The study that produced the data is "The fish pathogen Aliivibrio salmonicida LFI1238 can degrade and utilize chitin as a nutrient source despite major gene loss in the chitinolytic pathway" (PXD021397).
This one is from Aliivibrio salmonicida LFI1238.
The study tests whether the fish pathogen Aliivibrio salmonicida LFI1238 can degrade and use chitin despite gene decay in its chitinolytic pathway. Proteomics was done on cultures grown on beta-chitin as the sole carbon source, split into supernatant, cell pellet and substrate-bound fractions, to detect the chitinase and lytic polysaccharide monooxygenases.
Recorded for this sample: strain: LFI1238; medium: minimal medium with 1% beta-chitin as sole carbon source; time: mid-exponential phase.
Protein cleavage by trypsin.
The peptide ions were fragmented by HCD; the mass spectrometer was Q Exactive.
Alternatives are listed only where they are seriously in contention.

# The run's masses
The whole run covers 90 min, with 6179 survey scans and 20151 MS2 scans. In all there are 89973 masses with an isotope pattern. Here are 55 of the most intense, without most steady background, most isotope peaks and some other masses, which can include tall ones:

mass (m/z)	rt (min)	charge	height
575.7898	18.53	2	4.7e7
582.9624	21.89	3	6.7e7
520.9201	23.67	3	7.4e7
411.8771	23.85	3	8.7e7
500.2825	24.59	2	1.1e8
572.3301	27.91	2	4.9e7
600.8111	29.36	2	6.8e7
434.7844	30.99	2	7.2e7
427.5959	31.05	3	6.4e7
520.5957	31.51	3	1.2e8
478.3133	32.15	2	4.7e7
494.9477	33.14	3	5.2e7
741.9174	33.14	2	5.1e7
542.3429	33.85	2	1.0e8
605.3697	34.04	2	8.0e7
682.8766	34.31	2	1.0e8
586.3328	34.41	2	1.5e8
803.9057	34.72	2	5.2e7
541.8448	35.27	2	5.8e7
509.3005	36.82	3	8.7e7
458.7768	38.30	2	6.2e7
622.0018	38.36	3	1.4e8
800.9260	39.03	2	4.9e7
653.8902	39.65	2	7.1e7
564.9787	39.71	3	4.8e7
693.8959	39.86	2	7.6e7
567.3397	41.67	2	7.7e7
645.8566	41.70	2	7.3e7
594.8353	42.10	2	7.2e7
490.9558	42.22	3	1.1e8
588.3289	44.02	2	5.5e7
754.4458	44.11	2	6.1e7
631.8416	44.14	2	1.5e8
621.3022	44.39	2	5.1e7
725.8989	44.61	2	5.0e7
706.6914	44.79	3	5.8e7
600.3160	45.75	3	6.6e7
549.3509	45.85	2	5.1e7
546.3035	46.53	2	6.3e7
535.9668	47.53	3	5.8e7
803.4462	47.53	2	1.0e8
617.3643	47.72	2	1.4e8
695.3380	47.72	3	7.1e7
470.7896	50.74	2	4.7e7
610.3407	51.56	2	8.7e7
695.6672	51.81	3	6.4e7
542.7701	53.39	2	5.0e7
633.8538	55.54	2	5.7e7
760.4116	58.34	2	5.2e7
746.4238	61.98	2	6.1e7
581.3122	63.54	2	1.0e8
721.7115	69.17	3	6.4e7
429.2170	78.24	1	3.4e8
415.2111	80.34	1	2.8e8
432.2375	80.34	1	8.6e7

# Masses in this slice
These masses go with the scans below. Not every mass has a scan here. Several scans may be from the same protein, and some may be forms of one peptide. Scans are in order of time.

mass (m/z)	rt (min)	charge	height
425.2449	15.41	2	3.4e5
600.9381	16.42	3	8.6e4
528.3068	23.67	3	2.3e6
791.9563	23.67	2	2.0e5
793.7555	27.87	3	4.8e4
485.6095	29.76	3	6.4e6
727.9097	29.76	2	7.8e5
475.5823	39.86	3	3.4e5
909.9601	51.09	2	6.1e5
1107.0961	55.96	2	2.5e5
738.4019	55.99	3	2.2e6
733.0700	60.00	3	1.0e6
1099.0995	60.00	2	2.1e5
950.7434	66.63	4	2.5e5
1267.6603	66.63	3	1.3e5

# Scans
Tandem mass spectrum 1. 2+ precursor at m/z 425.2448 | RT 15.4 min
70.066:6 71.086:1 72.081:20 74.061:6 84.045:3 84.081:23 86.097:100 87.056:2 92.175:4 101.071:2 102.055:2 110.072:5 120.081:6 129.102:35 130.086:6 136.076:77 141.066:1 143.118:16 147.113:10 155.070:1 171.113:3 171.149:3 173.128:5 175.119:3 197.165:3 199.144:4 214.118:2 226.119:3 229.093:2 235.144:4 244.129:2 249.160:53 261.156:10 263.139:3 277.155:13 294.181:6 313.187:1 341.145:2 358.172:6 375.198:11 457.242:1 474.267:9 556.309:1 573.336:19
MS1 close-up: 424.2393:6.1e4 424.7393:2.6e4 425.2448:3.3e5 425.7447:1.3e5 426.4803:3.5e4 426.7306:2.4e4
Peptide call: LYVVNNK
How sure: near certain
Protein: ATP synthase gamma chain (atpG, B6EHG5)
Assignments: y1 at 147.113 | y2 at 261.156 | y3 at 375.198 | y4 at 474.267 | y5 at 573.336 | b2 at 277.155 | y1-H2O at 129.102 | y1-NH3 at 130.086 | y2-NH3 at 244.129 | y3-NH3 at 358.172 | y4-NH3 at 457.242 | y5-NH3 at 556.309 | a2 at 249.160 | int VV-CO at 171.149 | int VV at 199.144 | int VN at 214.118 | int NN at 229.093 | int YV-CO at 235.144 | int YV at 263.139 | int VVN at 313.187 | imm V at 72.081 | imm K-NH3 at 84.081 | imm L/I at 86.097 | imm N at 87.056 | imm Y at 136.076

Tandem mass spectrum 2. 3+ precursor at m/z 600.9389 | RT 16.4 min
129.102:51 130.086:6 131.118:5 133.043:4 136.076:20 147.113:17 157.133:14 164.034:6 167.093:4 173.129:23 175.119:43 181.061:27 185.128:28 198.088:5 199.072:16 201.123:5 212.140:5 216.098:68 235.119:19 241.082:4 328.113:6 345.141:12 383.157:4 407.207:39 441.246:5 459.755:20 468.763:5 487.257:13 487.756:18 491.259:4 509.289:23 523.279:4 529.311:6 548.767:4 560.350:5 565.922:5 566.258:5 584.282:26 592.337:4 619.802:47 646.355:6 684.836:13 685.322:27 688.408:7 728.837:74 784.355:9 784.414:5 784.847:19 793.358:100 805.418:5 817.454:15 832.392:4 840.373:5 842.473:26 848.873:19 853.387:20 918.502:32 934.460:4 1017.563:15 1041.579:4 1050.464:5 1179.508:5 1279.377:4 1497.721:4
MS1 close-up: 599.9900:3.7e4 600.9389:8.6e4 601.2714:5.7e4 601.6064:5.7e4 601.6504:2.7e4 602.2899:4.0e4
Peptide call: SQESMAASRPYADTMR
How sure: near certain
Protein: ATP synthase gamma chain (atpG, B6EHG5)
Assignments: y1 at 175.119 | y3 at 407.207 | y7 at 853.387 | y9^2 at 548.767 | y10^2 at 584.282 | y11^2 at 619.802 | y12^2 at 685.322 | y13^2 at 728.837 | y14^2 at 793.358 | b2 at 216.098 | b3 at 345.141 | y14-H2O^2 at 784.355 | y14-NH3^2 at 784.847 | y15-NH3^2 at 848.873 | b2-H2O at 198.088 | b2-NH3 at 199.072 | b3-NH3 at 328.113 | imm Y at 136.076
Further peaks fit a co-eluting peptide: ALVTEQLSGKR/2 at m/z 601.35, with b2 at 185.128 | y5 at 560.350 | y6 at 688.408 | y7 at 817.454 | y8 at 918.502 | y9 at 1017.563

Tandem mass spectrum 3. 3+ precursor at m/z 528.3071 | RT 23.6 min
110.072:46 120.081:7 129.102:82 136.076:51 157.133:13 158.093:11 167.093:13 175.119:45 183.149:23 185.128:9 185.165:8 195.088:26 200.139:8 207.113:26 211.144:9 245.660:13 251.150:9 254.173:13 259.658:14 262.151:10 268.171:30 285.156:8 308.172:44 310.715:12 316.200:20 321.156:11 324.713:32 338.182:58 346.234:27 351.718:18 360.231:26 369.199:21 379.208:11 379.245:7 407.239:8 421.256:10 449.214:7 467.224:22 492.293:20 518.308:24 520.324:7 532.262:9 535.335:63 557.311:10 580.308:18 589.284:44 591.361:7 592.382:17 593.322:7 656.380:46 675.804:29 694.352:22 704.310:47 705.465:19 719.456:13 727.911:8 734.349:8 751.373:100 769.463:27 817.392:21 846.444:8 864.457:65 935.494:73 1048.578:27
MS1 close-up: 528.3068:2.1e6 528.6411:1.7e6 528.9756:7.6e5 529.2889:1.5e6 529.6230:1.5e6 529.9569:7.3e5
Peptide call: KVIGHLALGNLEYR
How sure: near certain
Protein: ATP synthase gamma chain (atpG, B6EHG5)
Assignments: y1 at 175.119 | y2 at 338.182 | y3 at 467.224 | y4 at 580.308 | y5 at 694.352 | y6 at 751.373 | y7 at 864.457 | y8 at 935.494 | y9 at 1048.578 | y10^2 at 593.322 | y13^2 at 727.911 | b5 at 535.335 | b5^2 at 268.171 | b6^2 at 324.713 | b7 at 719.456 | b7^2 at 360.231 | y1-NH3 at 158.093 | y2-NH3 at 321.156 | y3-H2O at 449.214 | y6-NH3 at 734.349 | y7-H2O at 846.444 | b2-NH3 at 211.144 | b5-NH3 at 518.308 | b5-NH3^2 at 259.658 | b6-NH3^2 at 316.200 | b7-NH3^2 at 351.718 | int LA-CO at 157.133 | int GH-CO at 167.093 | int LA at 185.128 | int GH at 195.088 | int HL at 251.150 | int LGN at 285.156 | int IGH at 308.172 | int GHLA at 379.208 | int VIGH at 407.239 | int IGHL at 421.256 | imm H at 110.072 | imm Y at 136.076
Further peaks fit a co-eluting peptide: KPM(+15.99)ALVILDGYGHR/3 at m/z 529.29, with y3 at 369.199 | y4 at 532.262 | b5 at 557.311 | y5 at 589.284 | b6 at 656.380 | y6 at 704.310 | b7 at 769.463 | y7 at 817.392

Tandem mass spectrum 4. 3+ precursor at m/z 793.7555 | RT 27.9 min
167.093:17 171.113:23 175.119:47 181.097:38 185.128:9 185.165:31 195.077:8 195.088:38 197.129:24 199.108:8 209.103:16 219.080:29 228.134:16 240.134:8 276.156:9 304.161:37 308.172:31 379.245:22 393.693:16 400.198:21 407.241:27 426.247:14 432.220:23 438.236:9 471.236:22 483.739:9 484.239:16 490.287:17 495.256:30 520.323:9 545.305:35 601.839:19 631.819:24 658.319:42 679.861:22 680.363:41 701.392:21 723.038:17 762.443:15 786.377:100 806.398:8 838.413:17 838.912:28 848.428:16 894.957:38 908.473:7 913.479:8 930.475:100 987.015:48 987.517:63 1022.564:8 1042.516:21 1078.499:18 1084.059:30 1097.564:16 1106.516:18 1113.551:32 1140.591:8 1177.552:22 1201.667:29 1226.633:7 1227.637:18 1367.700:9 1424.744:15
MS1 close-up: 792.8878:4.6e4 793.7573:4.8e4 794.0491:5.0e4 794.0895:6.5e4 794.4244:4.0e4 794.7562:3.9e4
Peptide call: VIGHLALGNLEYRHPYLEER
How sure: near certain
Protein: ATP synthase gamma chain (atpG, B6EHG5)
Assignments: y1 at 175.119 | y2 at 304.161 | y6 at 806.398 | y9^2 at 631.819 | y13^2 at 838.413 | y14^2 at 894.957 | y15^2 at 930.475 | y16^2 at 987.015 | y18^2 at 1084.059 | y18^3 at 723.038 | y19^2 at 1140.591 | b4 at 407.241 | b5 at 520.323 | b16-H2O^2 at 908.473 | a2 at 185.165 | a4 at 379.245 | int IGH at 308.172 | y13^2 iso1 at 838.912 | y16^2 iso1 at 987.517

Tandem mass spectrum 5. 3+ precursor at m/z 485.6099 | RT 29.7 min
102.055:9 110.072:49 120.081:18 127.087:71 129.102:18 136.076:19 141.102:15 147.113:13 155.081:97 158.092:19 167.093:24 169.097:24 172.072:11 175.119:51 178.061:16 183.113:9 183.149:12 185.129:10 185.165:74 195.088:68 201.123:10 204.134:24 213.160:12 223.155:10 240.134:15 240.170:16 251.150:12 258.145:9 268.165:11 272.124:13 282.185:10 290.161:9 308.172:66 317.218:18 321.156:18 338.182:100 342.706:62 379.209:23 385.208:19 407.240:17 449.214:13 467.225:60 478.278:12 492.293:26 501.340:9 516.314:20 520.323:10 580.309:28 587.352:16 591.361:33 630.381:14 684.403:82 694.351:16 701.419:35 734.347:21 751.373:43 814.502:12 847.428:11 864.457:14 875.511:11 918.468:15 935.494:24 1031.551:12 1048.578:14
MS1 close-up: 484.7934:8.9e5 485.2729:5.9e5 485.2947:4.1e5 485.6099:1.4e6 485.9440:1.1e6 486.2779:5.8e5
Compared with scan 3, this peptide measures about 128.09 Da lighter. Shared peaks include that scan's y2, y3, y4, y5, y6, y7, y8 and y9. Shifted by that mass: that scan's b5 to 407.240 (b4 here), b7 to 591.361 (b6 here).
Peptide call: VIGHLALGNLEYR
How sure: near certain
Protein: ATP synthase gamma chain (atpG, B6EHG5)
Assignments: y1 at 175.119 | y2 at 338.182 | y3 at 467.225 | y4 at 580.309 | y5 at 694.351 | y6 at 751.373 | y7 at 864.457 | y8 at 935.494 | y9 at 1048.578 | b2 at 213.160 | b4 at 407.240 | b5 at 520.323 | b6 at 591.361 | b9 at 875.511 | y1-NH3 at 158.092 | y2-NH3 at 321.156 | y3-H2O at 449.214 | y6-NH3 at 734.347 | y7-NH3 at 847.428 | y8-NH3 at 918.468 | y9-NH3 at 1031.551 | a2 at 185.165 | int GH-CO at 167.093 | int GN at 172.072 | int LA at 185.129 | int GH at 195.088 | int HL-CO at 223.155 | int HL at 251.150 | int IGH at 308.172 | int GHLA at 379.209 | imm E at 102.055 | imm H at 110.072 | imm Y at 136.076

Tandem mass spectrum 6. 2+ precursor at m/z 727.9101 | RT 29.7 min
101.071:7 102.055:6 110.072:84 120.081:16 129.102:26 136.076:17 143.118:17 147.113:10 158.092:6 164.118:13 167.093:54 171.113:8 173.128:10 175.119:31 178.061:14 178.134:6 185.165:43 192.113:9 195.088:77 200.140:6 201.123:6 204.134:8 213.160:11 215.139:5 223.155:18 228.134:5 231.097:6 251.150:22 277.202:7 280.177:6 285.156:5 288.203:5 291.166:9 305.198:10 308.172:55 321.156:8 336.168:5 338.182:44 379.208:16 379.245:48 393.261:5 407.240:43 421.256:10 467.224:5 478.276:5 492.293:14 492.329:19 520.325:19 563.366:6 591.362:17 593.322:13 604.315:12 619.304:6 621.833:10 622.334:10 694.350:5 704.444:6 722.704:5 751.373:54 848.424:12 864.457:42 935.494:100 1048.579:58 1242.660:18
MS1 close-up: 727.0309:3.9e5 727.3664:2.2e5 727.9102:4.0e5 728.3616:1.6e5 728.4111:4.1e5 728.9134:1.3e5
The same neutral mass as scan 5, at another charge and at about the same time. The peaks in common include that scan's y1, y2, y3, y5, y6, y7, y8 and y9.
Peptide call: VIGHLALGNLEYR
How sure: near certain
Protein: ATP synthase gamma chain (atpG, B6EHG5)
Assignments: y1 at 175.119 | y2 at 338.182 | y3 at 467.224 | y5 at 694.350 | y6 at 751.373 | y7 at 864.457 | y8 at 935.494 | y9 at 1048.579 | y10^2 at 593.322 | y11 at 1242.660 | y11^2 at 621.833 | b2 at 213.160 | b4 at 407.240 | b5 at 520.325 | b6 at 591.362 | b7 at 704.444 | y1-NH3 at 158.092 | y2-NH3 at 321.156 | a2 at 185.165 | a4 at 379.245 | a5 at 492.329 | a6 at 563.366 | int IG-CO at 143.118 | int GH-CO at 167.093 | int IG at 171.113 | int GH at 195.088 | int NL-CO at 200.140 | int HL-CO at 223.155 | int NL at 228.134 | int HL at 251.150 | int LGN at 285.156 | int IGH at 308.172 | int GHLA at 379.208 | int IGHL at 421.256 | imm E at 102.055 | imm H at 110.072 | imm Y at 136.076 | y11^2 iso1 at 622.334

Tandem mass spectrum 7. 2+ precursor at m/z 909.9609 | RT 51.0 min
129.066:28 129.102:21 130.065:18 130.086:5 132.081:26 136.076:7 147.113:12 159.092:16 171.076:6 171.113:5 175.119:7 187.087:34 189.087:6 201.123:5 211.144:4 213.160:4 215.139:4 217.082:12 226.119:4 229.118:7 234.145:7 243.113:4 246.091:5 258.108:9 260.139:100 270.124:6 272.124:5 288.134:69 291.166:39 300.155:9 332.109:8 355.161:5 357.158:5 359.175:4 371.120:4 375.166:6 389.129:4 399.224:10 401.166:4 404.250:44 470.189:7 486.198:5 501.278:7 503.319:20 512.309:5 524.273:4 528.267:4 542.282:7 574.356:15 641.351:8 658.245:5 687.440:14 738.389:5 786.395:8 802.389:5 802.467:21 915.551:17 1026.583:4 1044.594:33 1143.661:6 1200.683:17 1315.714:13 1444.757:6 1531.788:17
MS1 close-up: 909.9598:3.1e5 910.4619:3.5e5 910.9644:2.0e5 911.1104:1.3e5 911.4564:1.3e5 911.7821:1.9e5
Peptide call: TWSEDGVEIDLAVIGSK
How sure: near certain
Protein: ATP synthase gamma chain (atpG, B6EHG5)
Assignments: y1 at 147.113 | y2 at 234.145 | y3 at 291.166 | y4 at 404.250 | y5 at 503.319 | y6 at 574.356 | y7 at 687.440 | y8 at 802.467 | y9 at 915.551 | y10 at 1044.594 | y11 at 1143.661 | y12 at 1200.683 | y13 at 1315.714 | y14 at 1444.757 | y15 at 1531.788 | b2 at 288.134 | b3 at 375.166 | y1-H2O at 129.102 | y1-NH3 at 130.086 | y10-H2O at 1026.583 | b2-H2O at 270.124 | b3-H2O at 357.158 | b4-H2O at 486.198 | b6-H2O at 658.245 | a2 at 260.139 | int AV at 171.113 | int SE-CO at 189.087 | int VE-CO at 201.123 | int VI at 213.160 | int SE at 217.082 | int VE at 229.118 | int DGV at 272.124 | int DLA at 300.155 | int SED at 332.109 | int SEDG at 389.129 | int GVEI at 399.224 | int EDGV at 401.166 | imm W at 159.092

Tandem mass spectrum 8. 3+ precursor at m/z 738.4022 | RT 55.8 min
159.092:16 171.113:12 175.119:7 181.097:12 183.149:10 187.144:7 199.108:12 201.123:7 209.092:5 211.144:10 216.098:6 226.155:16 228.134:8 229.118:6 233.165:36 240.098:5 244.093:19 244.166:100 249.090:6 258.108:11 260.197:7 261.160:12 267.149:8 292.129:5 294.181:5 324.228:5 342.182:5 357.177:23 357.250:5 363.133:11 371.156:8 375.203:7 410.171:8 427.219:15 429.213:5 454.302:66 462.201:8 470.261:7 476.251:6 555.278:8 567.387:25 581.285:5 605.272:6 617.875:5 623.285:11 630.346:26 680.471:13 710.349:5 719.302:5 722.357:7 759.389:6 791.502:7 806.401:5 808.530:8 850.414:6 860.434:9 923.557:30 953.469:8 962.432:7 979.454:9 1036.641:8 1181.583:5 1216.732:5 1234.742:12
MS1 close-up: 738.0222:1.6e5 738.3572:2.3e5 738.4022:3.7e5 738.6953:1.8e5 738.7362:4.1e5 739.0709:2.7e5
Peptide call: FINTM(+15.99)VQEPTIDQLLPLPK
How sure: near certain
Protein: ATP synthase gamma chain (atpG, B6EHG5)
Assignments: y2 at 244.166 | y3 at 357.250 | y4 at 454.302 | y5 at 567.387 | y6 at 680.471 | y7 at 808.530 | y8 at 923.557 | y9 at 1036.641 | y11 at 1234.742 | y11^2 at 617.875 | b2 at 261.160 | b3 at 375.203 | b4 at 476.251 | b5 at 623.285 | b6 at 722.357 | b7 at 850.414 | b8 at 979.454 | y2-H2O at 226.155 | y7-NH3 at 791.502 | y11-H2O at 1216.732 | b5-H2O at 605.272 | b8-NH3 at 962.432 | a2 at 233.165 | int PT-CO at 171.113 | int PT-H2O at 181.097 | int LP-CO at 183.149 | int PT at 199.108 | int ID-CO at 201.123 | int LP at 211.144 | int NT at 216.098 | int IN at 228.134 | int ID at 229.118 | int QE-H2O at 240.098 | int DQ at 244.093 | int TM(+15.99) at 249.090 | int QE at 258.108 | int LLP at 324.228 | int VQE at 357.177 | int NTM(+15.99) at 363.133 | int PTID at 427.219 | int NTM(+15.99)V at 462.201 | int IDQL at 470.261 | int PTIDQ at 555.278

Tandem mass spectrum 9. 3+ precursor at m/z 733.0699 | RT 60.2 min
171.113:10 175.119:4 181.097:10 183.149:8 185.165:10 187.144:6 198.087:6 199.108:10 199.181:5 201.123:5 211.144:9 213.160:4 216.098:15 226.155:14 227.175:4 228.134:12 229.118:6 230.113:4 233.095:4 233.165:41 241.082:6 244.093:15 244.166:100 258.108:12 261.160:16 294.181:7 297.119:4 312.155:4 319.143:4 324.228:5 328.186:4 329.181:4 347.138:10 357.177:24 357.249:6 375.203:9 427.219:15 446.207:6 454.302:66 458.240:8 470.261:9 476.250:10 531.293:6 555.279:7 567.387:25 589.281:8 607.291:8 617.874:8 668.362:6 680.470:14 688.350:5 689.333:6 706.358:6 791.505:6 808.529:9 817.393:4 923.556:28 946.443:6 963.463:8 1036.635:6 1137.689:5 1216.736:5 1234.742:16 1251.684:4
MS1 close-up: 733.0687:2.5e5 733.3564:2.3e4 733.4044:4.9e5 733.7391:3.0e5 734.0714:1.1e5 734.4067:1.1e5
Against scan 8, the neutral mass is about 16.00 Da lighter. Recurring here: scan 8's y4, y5, y6, y7, y8, y9, y11 and y11^2. Moved by the same mass: that scan's b5 to 607.291, b6 to 706.358, b8 to 963.463.
Peptide call: FINTMVQEPTIDQLLPLPK
How sure: near certain
Protein: ATP synthase gamma chain (atpG, B6EHG5)
Assignments: y2 at 244.166 | y3 at 357.249 | y4 at 454.302 | y5 at 567.387 | y6 at 680.470 | y7 at 808.529 | y8 at 923.556 | y9 at 1036.635 | y10 at 1137.689 | y11 at 1234.742 | y11^2 at 617.874 | b2 at 261.160 | b3 at 375.203 | b4 at 476.250 | b5 at 607.291 | b6 at 706.358 | b8 at 963.463 | y2-H2O at 226.155 | y7-NH3 at 791.505 | y11-H2O at 1216.736 | b4-H2O at 458.240 | b5-H2O at 589.281 | b6-H2O at 688.350 | b6-NH3 at 689.333 | b7-NH3 at 817.393 | b8-NH3 at 946.443 | a2 at 233.165 | int PT-CO at 171.113 | int PT-H2O at 181.097 | int LP-CO at 183.149 | int NT-H2O at 198.087 | int PT at 199.108 | int LL-CO at 199.181 | int ID-CO at 201.123 | int LP at 211.144 | int NT at 216.098 | int LL at 227.175 | int IN at 228.134 | int ID at 229.118 | int QE-CO at 230.113 | int TM at 233.095 | int DQ at 244.093 | int QE at 258.108 | int LLP at 324.228 | int INT at 329.181 | int NTM at 347.138 | int VQE at 357.177 | int PTID at 427.219 | int NTMV at 446.207 | int IDQL at 470.261 | int PTIDQ at 555.279 | int PTIDQL at 668.362

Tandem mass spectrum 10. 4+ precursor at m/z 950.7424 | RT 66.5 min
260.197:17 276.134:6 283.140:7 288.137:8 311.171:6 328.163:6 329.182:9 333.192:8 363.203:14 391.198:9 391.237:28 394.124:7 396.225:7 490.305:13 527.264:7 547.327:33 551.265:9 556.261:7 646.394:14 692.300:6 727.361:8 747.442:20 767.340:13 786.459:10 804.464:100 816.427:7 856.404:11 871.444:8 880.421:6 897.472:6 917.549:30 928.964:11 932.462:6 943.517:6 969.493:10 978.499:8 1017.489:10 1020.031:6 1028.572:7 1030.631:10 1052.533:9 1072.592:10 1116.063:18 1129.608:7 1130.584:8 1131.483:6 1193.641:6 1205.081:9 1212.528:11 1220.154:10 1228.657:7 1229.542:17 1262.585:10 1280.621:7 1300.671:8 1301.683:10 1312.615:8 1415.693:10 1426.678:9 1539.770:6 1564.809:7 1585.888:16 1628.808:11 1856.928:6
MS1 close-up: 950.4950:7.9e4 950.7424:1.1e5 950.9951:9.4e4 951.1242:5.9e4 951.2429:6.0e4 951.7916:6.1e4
Peptide call: ATAFFNSYGGNVIAQNSGLGDKPSLEELIGTVGVMLK at M+2
How sure: likely
Not ruled out: ATAFFNSYGGNVIAQN(+0.98)SGLGDKPSLEELIGTVGVMLK at M+1 [long shot]; ATAFFNSYGGN(+0.98)VIAQNSGLGDKPSLEELIGTVGVMLK at M+1 [long shot]
Protein: ATP synthase gamma chain (atpG, B6EHG5)
Assignments, taking the likeliest candidate: y2 at 260.197 | y3 at 391.237 | y4 at 490.305 | y5 at 547.327 | y6 at 646.394 | y7 at 747.442 | y8 at 804.464 | y9 at 917.549 | y10 at 1030.631 | y15 at 1585.888 | y18^2 at 943.517 | y20^2 at 1028.572 | y24^2 at 1228.657 | b4 at 391.198 | y8-H2O at 786.459 | y24-NH3^2 at 1220.154 | y31-H2O^2 at 1564.809 | b12-NH3 at 1212.528 | a4 at 363.203 | int GVM at 288.137 | int GGNV at 328.163 | int PSLEE at 556.261

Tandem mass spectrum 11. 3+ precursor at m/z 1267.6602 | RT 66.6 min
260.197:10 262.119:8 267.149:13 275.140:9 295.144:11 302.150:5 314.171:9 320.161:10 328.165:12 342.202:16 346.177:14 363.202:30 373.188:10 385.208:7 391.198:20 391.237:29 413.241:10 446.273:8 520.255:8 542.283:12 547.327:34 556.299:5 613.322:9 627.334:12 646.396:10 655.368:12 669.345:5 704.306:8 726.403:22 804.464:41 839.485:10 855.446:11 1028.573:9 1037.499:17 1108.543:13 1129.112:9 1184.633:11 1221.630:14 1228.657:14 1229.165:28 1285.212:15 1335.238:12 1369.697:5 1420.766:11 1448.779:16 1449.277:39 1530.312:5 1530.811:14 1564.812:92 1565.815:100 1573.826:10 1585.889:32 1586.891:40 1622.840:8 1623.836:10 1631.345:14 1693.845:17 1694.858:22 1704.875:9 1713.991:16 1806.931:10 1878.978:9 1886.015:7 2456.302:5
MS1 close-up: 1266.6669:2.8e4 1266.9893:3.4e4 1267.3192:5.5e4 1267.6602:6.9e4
Peptide call: ATAFFN(+0.98)SYGGNVIAQNSGLGDKPSLEELIGTVGVMLK at M+2
How sure: toss-up
Not ruled out: ATAFFNSYGGNVIAQNSGLGDKPSLEELIGTVGVMLK at M+3 [long shot]; ATAFFNSYGGN(+0.98)VIAQNSGLGDKPSLEELIGTVGVMLK at M+2 [long shot]
Protein: ATP synthase gamma chain (atpG, B6EHG5)
Assignments, taking the likeliest candidate: y2 at 260.197 | y3 at 391.237 | y5 at 547.327 | y6 at 646.396 | y8 at 804.464 | y15 at 1585.889 | y16 at 1713.991 | y18 at 1886.015 | y20^2 at 1028.573 | y22^2 at 1129.112 | y24 at 2456.302 | y24^2 at 1228.657 | y25^2 at 1285.212 | y29^2 at 1448.779 | y30^2 at 1530.312 | y31^2 at 1573.826 | y32^2 at 1631.345 | b4 at 391.198 | y23-NH3^2 at 1184.633 | y31-H2O^2 at 1564.812 | y32-NH3^2 at 1622.840 | b4-H2O at 373.188 | b5-H2O at 520.255 | a4 at 363.202 | int FF-CO at 267.149 | int FF at 295.144 | int TAF-H2O at 302.150 | int TAF at 320.161 | int GGNV at 328.165 | int ELIG at 413.241 | int PSLEEL at 669.345 | y24^2 iso1 at 1229.165 | y29^2 iso1 at 1449.277 | y30^2 iso1 at 1530.811 | y15 iso1 at 1586.891

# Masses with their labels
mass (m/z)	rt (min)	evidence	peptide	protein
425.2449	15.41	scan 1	LYVVNNK	atpG
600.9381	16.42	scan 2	SQESMAASRPYADTMR	atpG
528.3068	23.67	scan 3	KVIGHLALGNLEYR	atpG
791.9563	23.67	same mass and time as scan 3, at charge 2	KVIGHLALGNLEYR	atpG
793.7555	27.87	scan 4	VIGHLALGNLEYRHPYLEER	atpG
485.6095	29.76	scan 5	VIGHLALGNLEYR	atpG
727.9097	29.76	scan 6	VIGHLALGNLEYR	atpG
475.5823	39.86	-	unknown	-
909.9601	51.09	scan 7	TWSEDGVEIDLAVIGSK	atpG
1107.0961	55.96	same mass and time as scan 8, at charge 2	FINTM(+15.99)VQEPTIDQLLPLPK	atpG
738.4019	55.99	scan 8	FINTM(+15.99)VQEPTIDQLLPLPK	atpG
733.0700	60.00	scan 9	FINTMVQEPTIDQLLPLPK	atpG
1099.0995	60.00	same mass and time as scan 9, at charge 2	FINTMVQEPTIDQLLPLPK	atpG
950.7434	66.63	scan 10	ATAFFNSYGGNVIAQNSGLGDKPSLEELIGTVGVMLK at M+2 (uncertain)	atpG
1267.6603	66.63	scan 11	ATAFFN(+0.98)SYGGNVIAQNSGLGDKPSLEELIGTVGVMLK at M+2 (uncertain)	atpG

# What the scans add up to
- Scans 1, 2, 3, 4, 5, 6, 7, 8, 9, 10 and 11: 8 peptides of ATP synthase gamma chain (atpG, B6EHG5). These scans cover residues 35-71, 105-158 and 168-193 of its 288 residues.